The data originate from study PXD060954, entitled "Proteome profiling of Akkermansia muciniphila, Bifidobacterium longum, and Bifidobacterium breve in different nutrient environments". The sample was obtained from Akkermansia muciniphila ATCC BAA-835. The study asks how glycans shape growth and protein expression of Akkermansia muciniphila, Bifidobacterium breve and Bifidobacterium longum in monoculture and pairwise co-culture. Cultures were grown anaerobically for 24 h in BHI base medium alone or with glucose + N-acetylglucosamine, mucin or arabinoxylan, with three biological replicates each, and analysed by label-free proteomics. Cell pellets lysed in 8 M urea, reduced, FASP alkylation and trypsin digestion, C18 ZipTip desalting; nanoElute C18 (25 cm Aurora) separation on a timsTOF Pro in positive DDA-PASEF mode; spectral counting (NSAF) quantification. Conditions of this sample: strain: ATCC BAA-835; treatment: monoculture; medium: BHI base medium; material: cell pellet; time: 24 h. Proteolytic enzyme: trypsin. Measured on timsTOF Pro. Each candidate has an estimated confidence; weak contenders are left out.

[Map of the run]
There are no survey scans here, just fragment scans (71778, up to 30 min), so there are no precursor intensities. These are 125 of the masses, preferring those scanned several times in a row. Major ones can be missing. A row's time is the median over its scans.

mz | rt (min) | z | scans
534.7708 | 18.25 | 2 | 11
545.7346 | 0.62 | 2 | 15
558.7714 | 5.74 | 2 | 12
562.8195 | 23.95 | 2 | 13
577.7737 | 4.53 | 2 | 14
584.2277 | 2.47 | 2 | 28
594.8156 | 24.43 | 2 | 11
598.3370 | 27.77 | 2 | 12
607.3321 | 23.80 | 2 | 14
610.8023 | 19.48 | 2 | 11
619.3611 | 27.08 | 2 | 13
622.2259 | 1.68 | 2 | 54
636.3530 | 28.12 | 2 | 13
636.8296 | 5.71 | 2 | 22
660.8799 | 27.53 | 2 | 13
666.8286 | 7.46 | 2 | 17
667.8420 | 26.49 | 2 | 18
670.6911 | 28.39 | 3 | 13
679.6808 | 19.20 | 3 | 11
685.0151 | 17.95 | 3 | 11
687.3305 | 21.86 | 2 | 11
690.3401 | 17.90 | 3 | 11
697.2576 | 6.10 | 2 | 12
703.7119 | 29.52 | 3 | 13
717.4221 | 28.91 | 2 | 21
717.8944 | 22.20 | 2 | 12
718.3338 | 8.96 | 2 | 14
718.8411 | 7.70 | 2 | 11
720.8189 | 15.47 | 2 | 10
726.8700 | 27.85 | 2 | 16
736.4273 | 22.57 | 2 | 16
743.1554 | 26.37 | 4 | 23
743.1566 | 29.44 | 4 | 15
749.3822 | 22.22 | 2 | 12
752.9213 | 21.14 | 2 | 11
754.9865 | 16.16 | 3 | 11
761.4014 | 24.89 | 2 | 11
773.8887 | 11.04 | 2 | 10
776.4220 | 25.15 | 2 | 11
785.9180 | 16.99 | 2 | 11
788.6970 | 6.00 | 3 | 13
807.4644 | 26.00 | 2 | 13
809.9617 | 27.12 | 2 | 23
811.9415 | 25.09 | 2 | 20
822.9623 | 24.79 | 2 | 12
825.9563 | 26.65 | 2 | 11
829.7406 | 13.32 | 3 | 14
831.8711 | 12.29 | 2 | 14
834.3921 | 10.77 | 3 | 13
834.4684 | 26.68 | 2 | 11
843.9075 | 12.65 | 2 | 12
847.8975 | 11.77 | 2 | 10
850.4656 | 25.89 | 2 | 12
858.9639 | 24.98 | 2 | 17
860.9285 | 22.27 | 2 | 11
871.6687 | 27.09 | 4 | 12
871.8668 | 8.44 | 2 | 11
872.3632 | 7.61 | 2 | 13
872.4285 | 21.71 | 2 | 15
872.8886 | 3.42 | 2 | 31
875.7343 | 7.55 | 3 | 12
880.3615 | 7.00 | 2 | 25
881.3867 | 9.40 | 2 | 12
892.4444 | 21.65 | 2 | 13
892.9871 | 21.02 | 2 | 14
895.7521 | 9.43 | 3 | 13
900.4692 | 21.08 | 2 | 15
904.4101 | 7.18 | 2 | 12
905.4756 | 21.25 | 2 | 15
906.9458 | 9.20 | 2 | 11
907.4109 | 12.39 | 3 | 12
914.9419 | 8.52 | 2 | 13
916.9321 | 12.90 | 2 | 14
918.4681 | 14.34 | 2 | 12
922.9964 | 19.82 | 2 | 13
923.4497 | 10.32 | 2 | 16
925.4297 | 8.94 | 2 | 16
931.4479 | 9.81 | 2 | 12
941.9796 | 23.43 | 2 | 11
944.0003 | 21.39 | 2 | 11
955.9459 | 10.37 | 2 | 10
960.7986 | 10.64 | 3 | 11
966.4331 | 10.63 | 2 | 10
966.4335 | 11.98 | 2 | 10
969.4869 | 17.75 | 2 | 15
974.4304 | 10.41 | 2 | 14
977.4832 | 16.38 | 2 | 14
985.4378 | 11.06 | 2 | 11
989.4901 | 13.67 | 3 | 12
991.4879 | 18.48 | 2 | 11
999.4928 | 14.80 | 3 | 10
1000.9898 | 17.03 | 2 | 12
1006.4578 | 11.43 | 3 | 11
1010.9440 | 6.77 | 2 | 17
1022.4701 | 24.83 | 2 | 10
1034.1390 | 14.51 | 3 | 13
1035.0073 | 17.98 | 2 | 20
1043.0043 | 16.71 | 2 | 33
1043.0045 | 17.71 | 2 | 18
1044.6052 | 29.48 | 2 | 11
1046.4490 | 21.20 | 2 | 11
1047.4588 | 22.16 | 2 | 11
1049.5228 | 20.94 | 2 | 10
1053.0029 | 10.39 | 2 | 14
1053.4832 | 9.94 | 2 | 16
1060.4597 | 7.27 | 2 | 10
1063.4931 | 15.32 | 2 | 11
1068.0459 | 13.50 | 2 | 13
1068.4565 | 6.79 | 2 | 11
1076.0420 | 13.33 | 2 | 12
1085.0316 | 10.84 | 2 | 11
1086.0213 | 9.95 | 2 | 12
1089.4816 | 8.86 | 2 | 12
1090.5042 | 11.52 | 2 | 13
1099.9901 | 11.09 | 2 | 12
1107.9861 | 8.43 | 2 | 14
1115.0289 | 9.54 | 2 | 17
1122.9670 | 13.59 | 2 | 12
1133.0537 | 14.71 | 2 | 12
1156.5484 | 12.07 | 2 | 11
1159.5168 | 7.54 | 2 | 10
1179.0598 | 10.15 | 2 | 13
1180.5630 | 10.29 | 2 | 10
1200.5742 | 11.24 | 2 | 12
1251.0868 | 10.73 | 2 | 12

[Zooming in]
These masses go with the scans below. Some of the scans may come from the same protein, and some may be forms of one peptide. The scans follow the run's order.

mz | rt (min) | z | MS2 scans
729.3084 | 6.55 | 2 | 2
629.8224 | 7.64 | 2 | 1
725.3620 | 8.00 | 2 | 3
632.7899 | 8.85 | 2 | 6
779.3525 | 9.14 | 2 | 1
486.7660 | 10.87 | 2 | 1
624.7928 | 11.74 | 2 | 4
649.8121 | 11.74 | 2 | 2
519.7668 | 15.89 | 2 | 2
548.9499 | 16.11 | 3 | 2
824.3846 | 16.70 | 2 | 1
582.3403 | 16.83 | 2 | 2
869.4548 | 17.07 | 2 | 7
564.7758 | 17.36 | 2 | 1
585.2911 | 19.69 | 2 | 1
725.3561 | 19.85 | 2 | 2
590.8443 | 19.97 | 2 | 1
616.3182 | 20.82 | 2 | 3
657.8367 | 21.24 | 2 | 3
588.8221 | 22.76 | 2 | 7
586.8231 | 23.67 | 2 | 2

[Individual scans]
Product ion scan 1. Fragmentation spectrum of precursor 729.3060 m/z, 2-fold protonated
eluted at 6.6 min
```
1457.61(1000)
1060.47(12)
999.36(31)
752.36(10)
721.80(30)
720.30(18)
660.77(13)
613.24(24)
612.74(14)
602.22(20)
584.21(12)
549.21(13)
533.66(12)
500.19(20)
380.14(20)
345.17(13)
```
Suggested sequence: HMEDGHYEPQSK
P(correct): 90%
Marked peaks:
| m/z | ion |
|---|---|
| 1457.61 | precursor |
| 999.36 | b8 |
| 380.14 | b3-H2O |
| 500.19 | b8++ |
| 720.30 | precursor-H2O++ |
| 612.74 | b10++ |
| 660.77 | y11++ |
| 1060.47 | y9 |

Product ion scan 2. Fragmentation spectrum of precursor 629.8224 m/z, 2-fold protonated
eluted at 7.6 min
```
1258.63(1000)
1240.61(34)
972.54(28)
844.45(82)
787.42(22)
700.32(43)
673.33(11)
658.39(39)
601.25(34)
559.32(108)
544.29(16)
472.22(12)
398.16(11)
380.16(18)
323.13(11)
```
Suggested sequence: GNDKGEVPSTVR
P(correct): 99%
Marked peaks:
| m/z | ion |
|---|---|
| 1258.63 | precursor |
| 559.32 | y5 |
| 844.45 | y8 |
| 700.32 | b7 |
| 658.39 | y6 |
| 601.25 | b6 |
| 972.54 | y9 |
| 787.42 | y7 |
| 544.29 | y10++ |
| 472.22 | b5 |
| 398.16 | b4-NH3 |

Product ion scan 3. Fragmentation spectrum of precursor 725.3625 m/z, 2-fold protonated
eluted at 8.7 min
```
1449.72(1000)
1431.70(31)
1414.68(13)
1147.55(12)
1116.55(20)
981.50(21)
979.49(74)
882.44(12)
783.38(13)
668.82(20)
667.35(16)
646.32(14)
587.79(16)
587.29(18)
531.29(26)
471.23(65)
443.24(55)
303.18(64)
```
Suggested sequence: LYGHPVHDIDQR
P(correct): 99%
Marked peaks:
| m/z | ion |
|---|---|
| 1449.72 | precursor |
| 979.49 | y8 |
| 471.23 | b4 |
| 303.18 | y2 |
| 443.24 | a4 |
| 531.29 | y4 |
| 1116.55 | y9 |
| 668.82 | y11++ |
| 587.29 | y10++ |
| 667.35 | b6 |
| 646.32 | y5 |
| 783.38 | y6 |
| 882.44 | y7 |
| 1147.55 | b10 |

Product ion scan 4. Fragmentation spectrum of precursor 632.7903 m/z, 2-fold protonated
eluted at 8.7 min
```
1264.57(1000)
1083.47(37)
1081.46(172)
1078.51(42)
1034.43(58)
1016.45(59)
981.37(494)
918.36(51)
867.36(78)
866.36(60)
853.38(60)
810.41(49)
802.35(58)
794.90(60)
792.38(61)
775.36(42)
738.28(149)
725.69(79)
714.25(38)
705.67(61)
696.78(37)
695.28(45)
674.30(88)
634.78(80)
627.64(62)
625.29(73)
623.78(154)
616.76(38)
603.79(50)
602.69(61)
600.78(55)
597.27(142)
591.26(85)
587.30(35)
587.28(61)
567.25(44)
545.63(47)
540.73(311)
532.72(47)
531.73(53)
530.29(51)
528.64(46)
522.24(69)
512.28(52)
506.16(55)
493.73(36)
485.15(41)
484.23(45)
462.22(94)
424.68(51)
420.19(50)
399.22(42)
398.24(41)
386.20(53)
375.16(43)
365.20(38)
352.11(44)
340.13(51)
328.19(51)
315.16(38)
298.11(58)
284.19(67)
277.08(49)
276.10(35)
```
Suggested sequence: ALVDQM[Oxidation]EEEGK
P(correct): 99%
Marked peaks:
| m/z | ion |
|---|---|
| 1264.57 | precursor |
| 981.37 | y8 |
| 540.73 | y9++ |
| 623.78 | precursor-H2O++ |
| 597.27 | y10++ |
| 462.22 | y4 |
| 674.30 | y6-CH4SO |
| 591.26 | y5 |
| 284.19 | b3 |
| 866.36 | y7 |
| 1016.45 | y9-CH4SO |
| 802.35 | y7-CH4SO |
| 600.78 | precursor-CH4SO++ |
| 531.73 | y9-H2O++ |
| 424.68 | y7-H2O++ |
| 399.22 | b4 |
| 315.16 | y3-H2O |

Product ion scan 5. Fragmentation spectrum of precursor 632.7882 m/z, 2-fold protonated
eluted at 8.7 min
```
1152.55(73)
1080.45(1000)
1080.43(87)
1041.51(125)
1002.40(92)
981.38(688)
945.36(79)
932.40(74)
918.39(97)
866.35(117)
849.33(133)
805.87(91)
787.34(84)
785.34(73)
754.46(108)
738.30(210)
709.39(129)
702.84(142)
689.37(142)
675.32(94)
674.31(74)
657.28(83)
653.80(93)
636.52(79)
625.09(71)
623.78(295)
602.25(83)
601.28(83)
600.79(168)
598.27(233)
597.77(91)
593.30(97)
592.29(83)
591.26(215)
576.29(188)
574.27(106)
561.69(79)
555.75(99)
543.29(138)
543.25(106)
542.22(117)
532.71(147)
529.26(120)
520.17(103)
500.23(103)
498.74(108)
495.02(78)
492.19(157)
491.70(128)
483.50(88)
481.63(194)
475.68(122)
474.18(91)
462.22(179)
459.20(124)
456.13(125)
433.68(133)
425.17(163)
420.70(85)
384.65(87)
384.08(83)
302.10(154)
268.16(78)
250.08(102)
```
Same precursor as scan 4 and at about the same time. The peaks in common include that scan's y4, y5, y7 and y8.
Suggested sequence: ALVDQM[Oxidation]EEEGK
P(correct): 99%
Marked peaks:
| m/z | ion |
|---|---|
| 1080.45 | y9 |
| 981.38 | y8 |
| 623.78 | precursor-H2O++ |
| 591.26 | y5 |
| 738.30 | y6 |
| 462.22 | y4 |
| 600.79 | precursor-CH4SO++ |
| 425.17 | y7-NH3++ |
| 433.68 | y7++ |
| 849.33 | y7-NH3 |
| 866.35 | y7 |
| 520.17 | int DQM[Oxidation]E |
| 657.28 | b6-NH3 |
| 674.31 | b6 |
| 932.40 | b8 |
| 785.34 | b7-H2O |

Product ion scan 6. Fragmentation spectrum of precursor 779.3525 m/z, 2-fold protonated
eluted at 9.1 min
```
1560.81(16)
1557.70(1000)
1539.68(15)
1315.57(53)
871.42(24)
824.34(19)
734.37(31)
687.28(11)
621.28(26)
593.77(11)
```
Suggested sequence: LEEDAEHISETER
P(correct): 90%
Marked peaks:
| m/z | ion |
|---|---|
| 1557.70 | precursor |
| 1315.57 | y11 |
| 734.37 | y6 |
| 621.28 | y5 |
| 871.42 | y7 |
| 824.34 | b7 |
| 593.77 | y10++ |
| 687.28 | b6 |

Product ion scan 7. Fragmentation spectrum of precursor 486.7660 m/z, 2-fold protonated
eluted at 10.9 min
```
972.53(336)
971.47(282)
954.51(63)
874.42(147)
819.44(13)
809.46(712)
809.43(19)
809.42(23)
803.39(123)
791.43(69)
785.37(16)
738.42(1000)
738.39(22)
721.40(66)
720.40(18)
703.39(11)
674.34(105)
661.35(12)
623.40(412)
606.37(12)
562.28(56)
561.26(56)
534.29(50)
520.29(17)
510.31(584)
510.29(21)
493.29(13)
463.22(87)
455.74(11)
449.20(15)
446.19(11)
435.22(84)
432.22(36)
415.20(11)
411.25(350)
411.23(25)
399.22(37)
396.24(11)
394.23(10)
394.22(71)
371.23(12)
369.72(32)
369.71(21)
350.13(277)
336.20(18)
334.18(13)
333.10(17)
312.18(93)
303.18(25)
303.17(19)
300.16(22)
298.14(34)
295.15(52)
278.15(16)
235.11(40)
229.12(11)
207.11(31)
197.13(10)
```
Suggested sequence: YADLVVHR
P(correct): 99%
Marked peaks:
| m/z | ion |
|---|---|
| 738.42 | y6 |
| 809.46 | y7 |
| 510.31 | y4 |
| 623.40 | y5 |
| 411.25 | y3 |
| 972.53 | precursor |
| 350.13 | b3 |
| 312.18 | y2 |
| 463.22 | b4 |
| 435.22 | a4 |
| 394.22 | y3-NH3 |
| 721.40 | y6-NH3 |
| 562.28 | b5 |
| 295.15 | y2-NH3 |
| 534.29 | a5 |
| 235.11 | b2 |
| 399.22 | int ADLV |
| 207.11 | a2 |
| 300.16 | int ADL |
| 369.71 | y6++ |
| 336.20 | int VVH |
| 720.40 | y6-H2O |
| 493.29 | y4-NH3 |
| 606.37 | y5-NH3 |
| 661.35 | b6 |

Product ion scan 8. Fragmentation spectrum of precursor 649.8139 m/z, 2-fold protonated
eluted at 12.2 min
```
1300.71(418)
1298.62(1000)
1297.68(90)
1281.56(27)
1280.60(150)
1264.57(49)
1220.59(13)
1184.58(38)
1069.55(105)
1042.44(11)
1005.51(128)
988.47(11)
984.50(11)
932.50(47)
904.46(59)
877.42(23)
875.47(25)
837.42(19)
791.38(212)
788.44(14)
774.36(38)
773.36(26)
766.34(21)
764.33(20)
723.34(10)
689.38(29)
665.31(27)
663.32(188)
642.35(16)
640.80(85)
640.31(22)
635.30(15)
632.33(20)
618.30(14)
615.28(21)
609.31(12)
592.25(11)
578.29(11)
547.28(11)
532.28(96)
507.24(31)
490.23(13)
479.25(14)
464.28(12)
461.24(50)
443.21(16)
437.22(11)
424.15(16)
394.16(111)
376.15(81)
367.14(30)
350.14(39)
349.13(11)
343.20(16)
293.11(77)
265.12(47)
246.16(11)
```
Suggested sequence: NDHGSVLC[Carbamidomethyl]AGLR
P(correct): 90%
Marked peaks:
| m/z | ion |
|---|---|
| 1298.62 | precursor |
| 1069.55 | y10 |
| 640.80 | precursor-H2O++ |
| 932.50 | y9 |
| 1184.58 | y11 |
| 367.14 | b3 |
| 689.38 | y6 |
| 875.47 | y8 |
| 424.15 | b4 |
| 788.44 | y7 |
| 349.13 | b3-H2O |
| 592.25 | b6-H2O |
| 723.34 | b7 |
Probably mixed in: YETIQMANTAR/2 at m/z 649.31, with b2 293.11, b3 394.16, y4 461.24, b4 507.24, y5 532.28, b5 635.30, y6 663.32, b6 766.34, y7 791.38, y8 904.46, y9 1005.51

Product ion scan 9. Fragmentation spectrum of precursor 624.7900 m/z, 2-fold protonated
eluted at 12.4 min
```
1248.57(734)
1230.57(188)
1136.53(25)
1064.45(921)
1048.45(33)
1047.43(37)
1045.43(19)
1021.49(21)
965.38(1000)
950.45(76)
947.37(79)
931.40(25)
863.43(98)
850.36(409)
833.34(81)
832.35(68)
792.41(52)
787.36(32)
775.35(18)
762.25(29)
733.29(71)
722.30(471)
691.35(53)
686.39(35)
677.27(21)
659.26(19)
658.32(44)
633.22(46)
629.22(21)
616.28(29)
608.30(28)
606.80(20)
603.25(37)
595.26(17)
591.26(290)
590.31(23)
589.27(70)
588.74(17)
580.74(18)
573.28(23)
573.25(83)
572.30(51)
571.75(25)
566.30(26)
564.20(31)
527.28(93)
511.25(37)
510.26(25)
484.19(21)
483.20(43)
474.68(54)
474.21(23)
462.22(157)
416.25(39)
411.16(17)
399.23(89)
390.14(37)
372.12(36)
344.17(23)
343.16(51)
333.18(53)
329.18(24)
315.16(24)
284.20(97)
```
Relative to scan 5, this peptide measures about 16.00 Da lighter. Shared peaks include scan 5's y4 and y5. Shifted by that mass: that scan's b6 to 658.32, y6 to 722.30, y7 to 850.36, y8 to 965.38, y9 to 1064.45.
Suggested sequence: ALVDQMEEEGK
P(correct): 99%
Marked peaks:
| m/z | ion |
|---|---|
| 965.38 | y8 |
| 1064.45 | y9 |
| 1248.57 | precursor |
| 722.30 | y6 |
| 850.36 | y7 |
| 591.26 | y5 |
| 462.22 | y4 |
| 284.20 | b3 |
| 527.28 | b5 |
| 399.23 | b4 |
| 573.25 | y5-H2O |
| 833.34 | y7-NH3 |
| 947.37 | y8-H2O |
| 589.27 | y10++ |
| 832.35 | y7-H2O |
| 474.68 | y8-NH3++ |
| 333.18 | y3 |
| 343.16 | int VDQ |
| 658.32 | b6 |
| 1047.43 | y9-NH3 |
| 787.36 | b7 |
| 616.28 | precursor-NH3++ |

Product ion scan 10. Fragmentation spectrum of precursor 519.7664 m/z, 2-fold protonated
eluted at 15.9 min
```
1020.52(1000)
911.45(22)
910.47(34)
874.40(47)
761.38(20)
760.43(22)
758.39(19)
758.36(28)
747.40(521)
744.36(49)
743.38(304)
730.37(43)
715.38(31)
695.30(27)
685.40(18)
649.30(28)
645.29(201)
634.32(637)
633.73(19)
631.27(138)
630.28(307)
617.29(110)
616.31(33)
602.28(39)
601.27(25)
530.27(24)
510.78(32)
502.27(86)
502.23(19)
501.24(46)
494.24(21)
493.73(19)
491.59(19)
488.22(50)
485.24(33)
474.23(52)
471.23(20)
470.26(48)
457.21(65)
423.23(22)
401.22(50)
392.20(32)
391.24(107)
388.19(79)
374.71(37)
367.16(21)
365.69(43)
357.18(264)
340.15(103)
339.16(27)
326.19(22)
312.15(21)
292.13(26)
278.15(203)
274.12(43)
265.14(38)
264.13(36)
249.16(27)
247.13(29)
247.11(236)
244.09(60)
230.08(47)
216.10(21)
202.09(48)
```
Suggested sequence: QYLNELMK
P(correct): 99%
Marked peaks:
| m/z | ion |
|---|---|
| 634.32 | y5 |
| 747.40 | y6 |
| 630.28 | b5-H2O |
| 743.38 | b6-H2O |
| 357.18 | int LNE |
| 278.15 | y2 |
| 631.27 | b5-NH3 |
| 617.29 | y5-NH3 |
| 391.24 | y3 |
| 502.27 | y4-H2O |
| 388.19 | b3-NH3 |
| 244.09 | int NE |
| 488.22 | int NELM |
| 744.36 | b6-NH3 |
| 470.26 | int LNEL |
| 874.40 | b7-H2O |
| 501.24 | b4-H2O |
| 730.37 | y6-NH3 |
| 365.69 | y6-NH3++ |
| 274.12 | b2-H2O |
| 264.13 | a2 |
| 910.47 | y7 |
| 616.31 | y5-H2O |
| 292.13 | b2 |
| 761.38 | b6 |
| 502.23 | b4-NH3 |

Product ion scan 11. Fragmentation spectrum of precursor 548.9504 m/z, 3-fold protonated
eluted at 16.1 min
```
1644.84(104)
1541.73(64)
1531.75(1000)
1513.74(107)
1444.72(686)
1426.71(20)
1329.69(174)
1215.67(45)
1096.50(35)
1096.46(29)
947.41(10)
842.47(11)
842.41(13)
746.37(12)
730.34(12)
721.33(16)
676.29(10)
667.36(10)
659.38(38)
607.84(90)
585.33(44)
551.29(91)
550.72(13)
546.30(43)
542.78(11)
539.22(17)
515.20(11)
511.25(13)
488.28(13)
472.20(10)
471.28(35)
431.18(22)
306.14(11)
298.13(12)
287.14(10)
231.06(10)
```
Suggested sequence: LSDDLC[Carbamidomethyl]SLRPDVVR
P(correct): 99%
Marked peaks:
| m/z | ion |
|---|---|
| 1531.75 | y13 |
| 1444.72 | y12 |
| 1329.69 | y11 |
| 1513.74 | y13-H2O |
| 1644.84 | precursor |
| 551.29 | y9++ |
| 607.84 | y10++ |
| 585.33 | y5 |
| 471.28 | y8++ |
| 431.18 | b4 |
| 1426.71 | y12-H2O |
| 488.28 | y4 |
| 542.78 | y9-NH3++ |

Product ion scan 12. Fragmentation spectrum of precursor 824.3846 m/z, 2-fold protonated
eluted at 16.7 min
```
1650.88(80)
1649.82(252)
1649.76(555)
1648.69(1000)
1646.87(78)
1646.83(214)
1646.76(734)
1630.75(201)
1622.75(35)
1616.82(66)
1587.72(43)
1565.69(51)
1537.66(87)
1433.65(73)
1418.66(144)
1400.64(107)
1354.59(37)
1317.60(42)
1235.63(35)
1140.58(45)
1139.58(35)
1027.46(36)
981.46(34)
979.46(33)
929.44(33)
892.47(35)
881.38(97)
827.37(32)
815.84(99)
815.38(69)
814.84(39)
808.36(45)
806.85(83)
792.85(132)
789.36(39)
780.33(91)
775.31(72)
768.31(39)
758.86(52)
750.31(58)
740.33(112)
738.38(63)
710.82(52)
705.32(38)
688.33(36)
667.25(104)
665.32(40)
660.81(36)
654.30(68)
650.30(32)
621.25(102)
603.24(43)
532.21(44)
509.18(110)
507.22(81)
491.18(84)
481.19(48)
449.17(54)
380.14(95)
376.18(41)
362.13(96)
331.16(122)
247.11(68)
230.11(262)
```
Suggested sequence: YDTEPLGHYGLATPN
P(correct): 80%
Marked peaks:
| m/z | ion |
|---|---|
| 230.11 | y2 |
| 1418.66 | b13 |
| 331.16 | y3 |
| 509.18 | b4 |
| 1400.64 | b13-H2O |
| 362.13 | b3-H2O |
| 380.14 | b3 |
| 491.18 | b4-H2O |
| 815.38 | precursor-H2O++ |
| 1140.58 | y11 M+1 |
| 1317.60 | b12 |
| 1139.58 | y11 |
| 929.44 | y9 |
| 650.30 | b12-H2O++ |

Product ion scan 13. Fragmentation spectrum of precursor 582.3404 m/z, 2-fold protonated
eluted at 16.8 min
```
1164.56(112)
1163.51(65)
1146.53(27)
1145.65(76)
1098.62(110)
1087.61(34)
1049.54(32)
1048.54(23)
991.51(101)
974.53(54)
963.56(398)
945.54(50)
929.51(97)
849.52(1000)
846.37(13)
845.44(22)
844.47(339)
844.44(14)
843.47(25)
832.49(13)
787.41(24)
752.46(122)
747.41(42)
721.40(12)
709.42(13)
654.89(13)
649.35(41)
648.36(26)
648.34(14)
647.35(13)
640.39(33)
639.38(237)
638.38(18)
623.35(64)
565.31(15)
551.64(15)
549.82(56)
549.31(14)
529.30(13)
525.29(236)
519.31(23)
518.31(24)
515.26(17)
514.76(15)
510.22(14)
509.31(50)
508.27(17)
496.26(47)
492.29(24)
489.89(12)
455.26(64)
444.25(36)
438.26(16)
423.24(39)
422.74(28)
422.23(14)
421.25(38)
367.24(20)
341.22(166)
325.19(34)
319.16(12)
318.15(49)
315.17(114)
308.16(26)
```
Suggested sequence: SLNPLLANPPK
P(correct): 99%
Marked peaks:
| m/z | ion |
|---|---|
| 849.52 | y8 |
| 963.56 | y9 |
| 639.38 | y6 |
| 525.29 | b5 |
| 341.22 | y3 |
| 752.46 | y7 |
| 315.17 | b3 |
| 455.26 | y4 |
| 509.31 | int PLLAN |
| 638.38 | b6 |
| 508.27 | b5-NH3 |
| 709.42 | b7 |
| 832.49 | y8-NH3 |
Probably mixed in: IGM[Oxidation]PVEVIMR/2 at m/z 580.81, with b3 318.15, y4 518.31, y5 647.35, y7 843.47

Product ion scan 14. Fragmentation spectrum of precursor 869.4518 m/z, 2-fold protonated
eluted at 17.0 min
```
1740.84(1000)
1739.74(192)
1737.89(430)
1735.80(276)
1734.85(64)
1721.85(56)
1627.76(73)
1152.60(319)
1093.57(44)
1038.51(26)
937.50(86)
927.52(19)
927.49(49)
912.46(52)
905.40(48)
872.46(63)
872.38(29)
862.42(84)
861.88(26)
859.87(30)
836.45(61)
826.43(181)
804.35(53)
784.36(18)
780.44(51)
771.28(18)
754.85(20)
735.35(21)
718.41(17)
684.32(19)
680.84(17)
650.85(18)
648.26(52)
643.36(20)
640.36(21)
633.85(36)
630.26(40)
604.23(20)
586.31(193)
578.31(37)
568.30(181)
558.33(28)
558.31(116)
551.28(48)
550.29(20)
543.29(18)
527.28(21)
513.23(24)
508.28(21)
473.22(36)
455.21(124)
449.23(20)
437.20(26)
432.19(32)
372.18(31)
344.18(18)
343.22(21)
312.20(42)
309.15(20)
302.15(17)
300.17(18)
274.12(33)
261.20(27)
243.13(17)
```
Suggested sequence: ELETLPQTPSPGELAR
P(correct): 90%
Marked peaks:
| m/z | ion |
|---|---|
| 1737.89 | precursor |
| 1152.60 | y11 |
| 586.31 | b5 |
| 568.30 | b5-H2O |
| 826.43 | y8 |
| 455.21 | b4-H2O |
| 558.31 | a5 |
| 912.46 | b8 |
| 927.49 | y9 |
| 473.22 | b4 |
| 372.18 | b3 |
| 1038.51 | y10-NH3 |
| 344.18 | a3 |
| 243.13 | b2 |

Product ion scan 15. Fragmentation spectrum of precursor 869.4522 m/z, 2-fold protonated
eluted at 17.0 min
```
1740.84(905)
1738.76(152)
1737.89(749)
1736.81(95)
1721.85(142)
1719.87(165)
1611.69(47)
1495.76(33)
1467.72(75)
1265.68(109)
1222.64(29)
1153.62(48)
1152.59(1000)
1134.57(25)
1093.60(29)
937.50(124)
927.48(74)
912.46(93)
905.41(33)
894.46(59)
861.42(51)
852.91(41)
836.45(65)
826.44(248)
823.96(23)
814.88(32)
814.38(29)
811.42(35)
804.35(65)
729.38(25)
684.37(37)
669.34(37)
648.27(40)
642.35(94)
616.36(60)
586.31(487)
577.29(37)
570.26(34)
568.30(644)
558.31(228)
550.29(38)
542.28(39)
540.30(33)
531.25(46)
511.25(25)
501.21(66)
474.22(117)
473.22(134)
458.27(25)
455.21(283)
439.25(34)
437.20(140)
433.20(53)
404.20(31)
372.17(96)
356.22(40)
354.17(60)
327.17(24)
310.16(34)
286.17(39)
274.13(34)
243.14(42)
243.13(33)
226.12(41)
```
The same precursor as scan 14 and at about the same time. Recurring here: that scan's b2, b3, b4, b5, b8, y8, y9 and y11.
Suggested sequence: ELETLPQTPSPGELAR
P(correct): 99%
Marked peaks:
| m/z | ion |
|---|---|
| 1152.59 | y11 |
| 1737.89 | precursor |
| 568.30 | b5-H2O |
| 586.31 | b5 |
| 455.21 | b4-H2O |
| 826.44 | y8 |
| 558.31 | a5 |
| 473.22 | b4 |
| 1265.68 | y12 |
| 372.17 | b3 |
| 642.35 | y6 |
| 912.46 | b8 |
| 927.48 | y9 |
| 354.17 | b3-H2O |
| 894.46 | b8-H2O |
| 243.14 | b2 |
| 226.12 | int PQ |
| 811.42 | b7 |
| 1495.76 | y14 |
| 511.25 | int PQTPS |
| 729.38 | y7 |
| 1134.57 | y11-H2O |

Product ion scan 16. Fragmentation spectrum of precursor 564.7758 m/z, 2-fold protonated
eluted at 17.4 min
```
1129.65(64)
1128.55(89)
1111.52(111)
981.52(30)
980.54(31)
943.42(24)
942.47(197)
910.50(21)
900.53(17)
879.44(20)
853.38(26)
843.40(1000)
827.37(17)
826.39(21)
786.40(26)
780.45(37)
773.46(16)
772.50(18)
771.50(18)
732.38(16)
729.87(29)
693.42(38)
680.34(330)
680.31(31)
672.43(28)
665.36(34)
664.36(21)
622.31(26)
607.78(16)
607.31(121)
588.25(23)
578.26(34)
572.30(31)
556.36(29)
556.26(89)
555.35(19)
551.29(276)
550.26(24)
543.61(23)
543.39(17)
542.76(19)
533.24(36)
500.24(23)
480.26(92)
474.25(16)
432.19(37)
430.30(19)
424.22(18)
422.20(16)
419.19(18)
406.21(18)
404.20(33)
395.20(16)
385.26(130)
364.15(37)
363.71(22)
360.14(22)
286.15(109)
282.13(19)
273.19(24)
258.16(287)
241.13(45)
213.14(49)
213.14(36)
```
Suggested sequence: WVYEAFASR
P(correct): 99%
Marked peaks:
| m/z | ion |
|---|---|
| 843.40 | y7 |
| 680.34 | y6 |
| 258.16 | a2 |
| 551.29 | y5 |
| 942.47 | y8 |
| 286.15 | b2 |
| 480.26 | y4 |
| 1128.55 | precursor |
| 556.26 | precursor-NH3++ |
| 364.15 | int YEA |
| 578.26 | b4 |
| 550.26 | a4 |
| 422.20 | y7++ |

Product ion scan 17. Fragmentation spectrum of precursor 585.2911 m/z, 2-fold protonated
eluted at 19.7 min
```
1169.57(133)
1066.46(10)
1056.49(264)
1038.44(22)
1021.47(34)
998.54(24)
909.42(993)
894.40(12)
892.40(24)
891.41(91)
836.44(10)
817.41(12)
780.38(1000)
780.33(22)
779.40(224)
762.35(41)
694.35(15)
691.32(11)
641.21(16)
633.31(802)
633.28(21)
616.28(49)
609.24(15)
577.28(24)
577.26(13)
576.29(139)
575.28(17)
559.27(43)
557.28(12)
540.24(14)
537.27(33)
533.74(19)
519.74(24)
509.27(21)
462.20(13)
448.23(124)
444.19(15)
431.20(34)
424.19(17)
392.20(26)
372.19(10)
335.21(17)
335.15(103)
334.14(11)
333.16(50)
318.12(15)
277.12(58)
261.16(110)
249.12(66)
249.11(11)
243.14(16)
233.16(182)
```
Suggested sequence: LFEFGQLC[Carbamidomethyl]R
P(correct): 99%
Marked peaks:
| m/z | ion |
|---|---|
| 780.38 | y6 |
| 909.42 | y7 |
| 633.31 | y5 |
| 1056.49 | y8 |
| 233.16 | a2 |
| 576.29 | y4 |
| 1169.57 | precursor |
| 448.23 | y3 |
| 261.16 | b2 |
| 335.15 | y2 |
| 891.41 | y7-H2O |
| 249.12 | int FE-CO |
| 277.12 | int FE |
| 333.16 | int FGQ |
| 616.28 | y5-NH3 |
| 559.27 | y4-NH3 |
| 431.20 | y3-NH3 |
| 537.27 | b4 |
| 519.74 | y8-H2O++ |
| 892.40 | y7-NH3 |
| 509.27 | a4 |
| 424.19 | int FEF |
| 318.12 | y2-NH3 |
| 462.20 | int EFGQ |
| 817.41 | b7-H2O |
| 334.14 | int EFG |
| 372.19 | b3-H2O |

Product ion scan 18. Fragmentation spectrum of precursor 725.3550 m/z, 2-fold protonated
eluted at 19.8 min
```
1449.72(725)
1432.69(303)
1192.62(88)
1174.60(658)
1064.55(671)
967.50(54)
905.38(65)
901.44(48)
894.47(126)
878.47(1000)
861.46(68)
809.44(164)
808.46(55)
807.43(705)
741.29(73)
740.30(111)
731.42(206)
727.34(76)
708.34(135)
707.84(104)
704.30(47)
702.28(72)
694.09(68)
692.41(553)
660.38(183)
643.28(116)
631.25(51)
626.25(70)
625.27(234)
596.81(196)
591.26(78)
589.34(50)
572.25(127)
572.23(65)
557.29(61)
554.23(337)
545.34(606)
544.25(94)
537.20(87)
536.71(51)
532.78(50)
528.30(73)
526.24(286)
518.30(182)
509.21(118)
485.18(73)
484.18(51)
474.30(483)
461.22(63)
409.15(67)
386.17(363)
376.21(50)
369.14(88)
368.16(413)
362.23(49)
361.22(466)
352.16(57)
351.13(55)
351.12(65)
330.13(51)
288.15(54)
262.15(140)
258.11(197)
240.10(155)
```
Suggested sequence: EQQWADFAIVSR
P(correct): 99%
Marked peaks:
| m/z | ion |
|---|---|
| 878.47 | y8 |
| 807.43 | y7 |
| 1064.55 | y9 |
| 1174.60 | y10-H2O |
| 545.34 | y5 |
| 692.41 | y6 |
| 474.30 | y4 |
| 361.22 | y3 |
| 368.16 | b3-H2O |
| 386.17 | b3 |
| 554.23 | b4-H2O |
| 625.27 | b5-H2O |
| 258.11 | b2 |
| 596.81 | y10++ |
| 240.10 | b2-H2O |
| 262.15 | y2 |
| 572.25 | b4 |
| 643.28 | b5 |
| 740.30 | b6-H2O |
| 544.25 | a4 |
| 1192.62 | y10 |
| 369.14 | b3-NH3 |
| 741.29 | b6-NH3 |
| 626.25 | b5-NH3 |
| 905.38 | b7 |
| 532.78 | y9++ |

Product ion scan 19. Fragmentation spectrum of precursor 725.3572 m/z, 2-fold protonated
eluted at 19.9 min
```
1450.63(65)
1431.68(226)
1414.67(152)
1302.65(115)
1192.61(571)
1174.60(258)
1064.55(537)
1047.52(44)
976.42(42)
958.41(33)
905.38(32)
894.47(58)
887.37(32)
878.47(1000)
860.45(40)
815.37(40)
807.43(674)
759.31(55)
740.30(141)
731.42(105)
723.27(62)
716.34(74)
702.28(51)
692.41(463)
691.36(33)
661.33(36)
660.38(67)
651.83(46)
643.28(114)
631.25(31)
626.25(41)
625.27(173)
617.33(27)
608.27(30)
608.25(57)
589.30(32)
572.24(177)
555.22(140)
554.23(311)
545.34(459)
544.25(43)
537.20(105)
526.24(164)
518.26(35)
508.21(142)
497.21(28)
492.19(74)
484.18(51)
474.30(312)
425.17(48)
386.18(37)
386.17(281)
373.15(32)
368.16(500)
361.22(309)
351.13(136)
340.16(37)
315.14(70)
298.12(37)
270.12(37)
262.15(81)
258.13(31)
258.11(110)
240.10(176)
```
Same precursor as scan 18 and at about the same time. Shared peaks include that scan's y3, y4, y5, y6, y7, y8, y9 and y10.
Suggested sequence: EQQWADFAIVSR
P(correct): 99%
Marked peaks:
| m/z | ion |
|---|---|
| 878.47 | y8 |
| 807.43 | y7 |
| 1192.61 | y10 |
| 1064.55 | y9 |
| 368.16 | b3-H2O |
| 692.41 | y6 |
| 545.34 | y5 |
| 474.30 | y4 |
| 554.23 | b4-H2O |
| 361.22 | y3 |
| 386.17 | b3 |
| 1174.60 | y10-H2O |
| 572.24 | b4 |
| 240.10 | b2-H2O |
| 625.27 | b5-H2O |
| 740.30 | b6-H2O |
| 555.22 | b4-NH3 |
| 1302.65 | y11-H2O |
| 643.28 | b5 |
| 258.11 | b2 |
| 262.15 | y2 |
| 315.14 | int QW |
| 651.83 | y11-H2O++ |
| 1047.52 | y9-NH3 |
| 544.25 | a4 |
| 976.42 | b8 |
| 626.25 | b5-NH3 |
| 860.45 | y8-H2O |
| 958.41 | b8-H2O |
| 887.37 | b7-H2O |
| 905.38 | b7 |
| 373.15 | int WAD |

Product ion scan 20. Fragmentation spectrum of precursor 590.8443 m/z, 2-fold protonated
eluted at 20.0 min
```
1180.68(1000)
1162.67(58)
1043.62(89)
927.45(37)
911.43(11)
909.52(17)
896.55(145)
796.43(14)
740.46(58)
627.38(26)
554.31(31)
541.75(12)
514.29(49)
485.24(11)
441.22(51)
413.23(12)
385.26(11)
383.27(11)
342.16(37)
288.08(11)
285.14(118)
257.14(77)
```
Suggested sequence: HFGVLLEIPR
P(correct): 99%
Marked peaks:
| m/z | ion |
|---|---|
| 1180.68 | precursor |
| 896.55 | y8 |
| 285.14 | b2 |
| 1043.62 | y9 |
| 257.14 | a2 |
| 740.46 | y6 |
| 441.22 | b4 |
| 514.29 | y4 |
| 342.16 | b3 |
| 554.31 | b5 |
| 627.38 | y5 |
| 909.52 | b8 |
| 796.43 | b7 |
| 413.23 | a4 |
| 385.26 | y3 |

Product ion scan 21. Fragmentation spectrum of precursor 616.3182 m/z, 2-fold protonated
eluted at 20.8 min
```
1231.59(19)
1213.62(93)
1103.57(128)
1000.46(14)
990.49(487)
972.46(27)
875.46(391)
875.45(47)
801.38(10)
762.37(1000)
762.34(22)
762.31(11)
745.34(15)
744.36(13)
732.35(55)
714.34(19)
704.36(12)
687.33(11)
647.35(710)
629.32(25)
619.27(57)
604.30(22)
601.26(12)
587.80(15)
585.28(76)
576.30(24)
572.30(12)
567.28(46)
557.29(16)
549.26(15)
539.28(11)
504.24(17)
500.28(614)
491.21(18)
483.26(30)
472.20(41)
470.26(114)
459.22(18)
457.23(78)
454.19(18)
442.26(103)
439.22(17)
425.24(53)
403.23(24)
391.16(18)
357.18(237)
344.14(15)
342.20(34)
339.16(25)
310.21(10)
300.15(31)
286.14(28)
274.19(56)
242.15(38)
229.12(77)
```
Suggested sequence: GALDLDFPEVR
P(correct): 99%
Marked peaks:
| m/z | ion |
|---|---|
| 762.37 | y6 |
| 647.35 | y5 |
| 500.28 | y4 |
| 990.49 | y8 |
| 875.46 | y7 |
| 357.18 | b4 |
| 1103.57 | y9 |
| 470.26 | b5 |
| 442.26 | a5 |
| 457.23 | int LDLD |
| 229.12 | int LD |
| 585.28 | b6 |
| 274.19 | y2 |
| 732.35 | b7 |
| 567.28 | b6-H2O |
| 242.15 | b3 |
| 342.20 | int LDL |
| 300.15 | int ALD |
| 483.26 | y4-NH3 |
| 972.46 | y8-H2O |
| 339.16 | b4-H2O |
| 403.23 | y3 |
| 714.34 | b7-H2O |
| 491.21 | int DLDF |
| 557.29 | a6 |
| 745.34 | y6-NH3 |
| 344.14 | int DLD |
| 587.80 | y10++ |
| 744.36 | y6-H2O |
| 704.36 | a7 |

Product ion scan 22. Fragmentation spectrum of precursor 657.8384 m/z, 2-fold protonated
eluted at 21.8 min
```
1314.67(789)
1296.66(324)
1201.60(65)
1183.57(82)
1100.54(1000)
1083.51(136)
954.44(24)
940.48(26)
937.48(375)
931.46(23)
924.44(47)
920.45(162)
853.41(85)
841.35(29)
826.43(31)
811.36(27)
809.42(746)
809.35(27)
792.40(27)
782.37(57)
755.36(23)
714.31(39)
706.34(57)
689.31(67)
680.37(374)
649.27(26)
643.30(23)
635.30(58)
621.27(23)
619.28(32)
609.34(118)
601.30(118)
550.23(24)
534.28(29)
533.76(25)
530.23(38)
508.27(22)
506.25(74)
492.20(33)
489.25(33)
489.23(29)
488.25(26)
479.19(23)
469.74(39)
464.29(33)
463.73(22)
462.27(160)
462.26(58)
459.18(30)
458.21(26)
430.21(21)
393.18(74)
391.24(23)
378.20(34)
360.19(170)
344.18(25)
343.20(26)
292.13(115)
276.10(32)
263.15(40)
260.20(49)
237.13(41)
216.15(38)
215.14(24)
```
Suggested sequence: LTYQEAFAMLK
P(correct): 99%
Marked peaks:
| m/z | ion |
|---|---|
| 1100.54 | y9 |
| 1314.67 | precursor |
| 809.42 | y7 |
| 937.48 | y8 |
| 680.37 | y6 |
| 360.19 | b3-H2O |
| 920.45 | y8-NH3 |
| 462.27 | y4 |
| 1083.51 | y9-NH3 |
| 601.30 | y10++ |
| 609.34 | y5 |
| 292.13 | int YQ |
| 853.41 | b7 |
| 1183.57 | y10-H2O |
| 506.25 | b4 |
| 393.18 | int TYQ |
| 689.31 | b6-NH3 |
| 1201.60 | y10 |
| 635.30 | b5 |
| 706.34 | b6 |
| 260.20 | y2 |
| 924.44 | b8 |
| 378.20 | b3 |
| 489.23 | b4-NH3 |
| 792.40 | y7-NH3 |
| 488.25 | b4-H2O |
| 215.14 | b2 |
| 391.24 | y3 |

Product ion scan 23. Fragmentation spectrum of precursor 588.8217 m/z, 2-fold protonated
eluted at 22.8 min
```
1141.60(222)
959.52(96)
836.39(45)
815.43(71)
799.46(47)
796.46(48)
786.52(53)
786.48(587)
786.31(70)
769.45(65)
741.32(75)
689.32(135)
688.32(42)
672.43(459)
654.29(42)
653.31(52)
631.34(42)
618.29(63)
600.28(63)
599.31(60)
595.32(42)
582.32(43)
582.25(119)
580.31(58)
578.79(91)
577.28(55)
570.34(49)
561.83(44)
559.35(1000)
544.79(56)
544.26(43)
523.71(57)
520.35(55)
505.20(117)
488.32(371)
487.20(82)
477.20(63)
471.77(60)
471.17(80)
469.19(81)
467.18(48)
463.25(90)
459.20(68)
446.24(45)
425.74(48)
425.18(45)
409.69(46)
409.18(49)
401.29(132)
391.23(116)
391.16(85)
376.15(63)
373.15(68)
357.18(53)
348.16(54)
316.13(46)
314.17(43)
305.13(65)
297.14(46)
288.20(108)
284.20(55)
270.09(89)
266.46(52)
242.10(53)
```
Suggested sequence: EAW[Trp->Kynurenin]NLASILR
P(correct): 90%
Marked peaks:
| m/z | ion |
|---|---|
| 559.35 | y5 |
| 786.48 | y7 |
| 672.43 | y6 |
| 488.32 | y4 |
| 689.32 | b6 |
| 401.29 | y3 |
| 505.20 | b4 |
| 288.20 | y2 |
| 959.52 | y8-NH3 |
| 391.16 | b3 |
| 487.20 | b4-H2O |
| 373.15 | b3-H2O |
| 769.45 | y7-NH3 |
| 477.20 | a4 |
| 600.28 | b5-H2O |
| 618.29 | b5 |
| 580.31 | precursor-NH3++ |

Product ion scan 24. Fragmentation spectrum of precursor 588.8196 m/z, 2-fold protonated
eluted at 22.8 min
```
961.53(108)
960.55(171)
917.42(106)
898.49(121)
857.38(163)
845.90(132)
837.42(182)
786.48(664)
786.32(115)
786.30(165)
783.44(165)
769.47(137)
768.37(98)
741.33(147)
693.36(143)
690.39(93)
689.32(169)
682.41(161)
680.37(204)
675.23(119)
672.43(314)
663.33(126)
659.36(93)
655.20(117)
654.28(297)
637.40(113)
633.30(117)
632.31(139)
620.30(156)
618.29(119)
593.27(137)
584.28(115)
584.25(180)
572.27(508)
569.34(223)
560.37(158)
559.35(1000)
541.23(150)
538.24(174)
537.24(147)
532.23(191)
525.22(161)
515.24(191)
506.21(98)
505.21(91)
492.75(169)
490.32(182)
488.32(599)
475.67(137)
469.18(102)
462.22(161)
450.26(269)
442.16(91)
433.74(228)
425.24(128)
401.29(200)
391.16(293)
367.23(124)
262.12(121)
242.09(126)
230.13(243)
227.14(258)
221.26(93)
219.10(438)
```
Same precursor as scan 23 and at about the same time. Shared peaks include that scan's b4, b5, b6, y3, y4, y5, y6 and y7.
Suggested sequence: EAW[Trp->Kynurenin]NLASILR
P(correct): 85%
Marked peaks:
| m/z | ion |
|---|---|
| 559.35 | y5 |
| 786.48 | y7 |
| 488.32 | y4 |
| 672.43 | y6 |
| 391.16 | b3 |
| 401.29 | y3 |
| 689.32 | b6 |
| 618.29 | b5 |
| 505.21 | b4 |

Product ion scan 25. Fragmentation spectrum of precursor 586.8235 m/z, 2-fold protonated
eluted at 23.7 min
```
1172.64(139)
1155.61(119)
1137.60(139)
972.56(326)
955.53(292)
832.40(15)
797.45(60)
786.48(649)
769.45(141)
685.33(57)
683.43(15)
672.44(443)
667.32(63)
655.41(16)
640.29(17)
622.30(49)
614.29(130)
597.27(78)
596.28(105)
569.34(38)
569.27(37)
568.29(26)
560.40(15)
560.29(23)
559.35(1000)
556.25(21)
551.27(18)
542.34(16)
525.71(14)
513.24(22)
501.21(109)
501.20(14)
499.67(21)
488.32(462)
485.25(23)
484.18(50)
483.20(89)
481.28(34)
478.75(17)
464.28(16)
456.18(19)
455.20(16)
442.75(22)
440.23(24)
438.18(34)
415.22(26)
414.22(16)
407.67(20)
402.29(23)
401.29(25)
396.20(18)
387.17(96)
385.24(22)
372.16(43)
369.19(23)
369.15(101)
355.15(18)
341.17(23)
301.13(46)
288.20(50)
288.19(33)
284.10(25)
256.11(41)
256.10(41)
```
Relative to scan 24, the neutral mass is about 3.99 Da lighter. Shared peaks include that scan's y3, y4, y5, y6 and y7. Shifted by that mass: that scan's b3 to 387.17, b4 to 501.21, b5 to 614.29, b6 to 685.33.
Suggested sequence: EAWNLASILR
P(correct): 99%
Marked peaks:
| m/z | ion |
|---|---|
| 559.35 | y5 |
| 786.48 | y7 |
| 488.32 | y4 |
| 672.44 | y6 |
| 972.56 | y8 |
| 955.53 | y8-NH3 |
| 769.45 | y7-NH3 |
| 1172.64 | precursor |
| 614.29 | b5 |
| 501.21 | b4 |
| 596.28 | b5-H2O |
| 369.15 | b3-H2O |
| 387.17 | b3 |
| 483.20 | b4-H2O |
| 597.27 | b5-NH3 |
| 667.32 | b6-H2O |
| 685.33 | b6 |
| 288.20 | y2 |
| 484.18 | b4-NH3 |
| 301.13 | int WN |
| 372.16 | int AWN |
| 401.29 | y3 |
| 485.25 | int AWNL |
| 655.41 | y6-NH3 |

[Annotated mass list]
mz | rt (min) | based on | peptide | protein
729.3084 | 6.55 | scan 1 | HMEDGHYEPQSK | rnr
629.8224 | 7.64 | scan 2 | GNDKGEVPSTVR | rnr
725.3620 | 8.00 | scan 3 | LYGHPVHDIDQR | rnr
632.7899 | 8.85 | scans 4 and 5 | ALVDQM[Oxidation]EEEGK | rnr
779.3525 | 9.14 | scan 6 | LEEDAEHISETER | rnr
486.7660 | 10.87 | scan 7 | YADLVVHR | rnr
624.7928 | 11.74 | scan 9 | ALVDQMEEEGK | rnr
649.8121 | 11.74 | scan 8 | NDHGSVLC[Carbamidomethyl]AGLR | rnr
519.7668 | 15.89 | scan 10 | QYLNELMK | rnr
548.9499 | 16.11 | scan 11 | LSDDLC[Carbamidomethyl]SLRPDVVR | rnr
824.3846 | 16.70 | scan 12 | YDTEPLGHYGLATPN (uncertain) | rnr, if the peptide is right
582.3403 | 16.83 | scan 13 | SLNPLLANPPK | rnr
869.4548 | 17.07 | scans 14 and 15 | ELETLPQTPSPGELAR | rnr
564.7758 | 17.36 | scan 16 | WVYEAFASR | rnr
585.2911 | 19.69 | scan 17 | LFEFGQLC[Carbamidomethyl]R | rnr
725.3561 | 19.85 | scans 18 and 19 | EQQWADFAIVSR | rnr
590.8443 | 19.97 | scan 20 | HFGVLLEIPR | rnr
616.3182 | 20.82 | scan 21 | GALDLDFPEVR | rnr
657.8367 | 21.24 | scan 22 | LTYQEAFAMLK | rnr
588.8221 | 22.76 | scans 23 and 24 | EAW[Trp->Kynurenin]NLASILR | rnr
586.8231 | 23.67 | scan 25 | EAWNLASILR | rnr

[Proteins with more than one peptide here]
- Scans 1, 2, 3, 4, 5, 6, 7, 8, 9, 10, 11, 13, 14, 15, 16, 17, 18, 19, 20, 21, 22, 23, 24 and 25: 18 peptides of Ribonuclease R (rnr, B2UQL2). These scans cover residues 12-23, 42-52, 258-273, 350-363, 394-426, 433-443, 502-530, 579-597, 608-620, 659-668, 685-693, 696-707 and 718-729 of its 756 residues. Scan 12 may belong here too.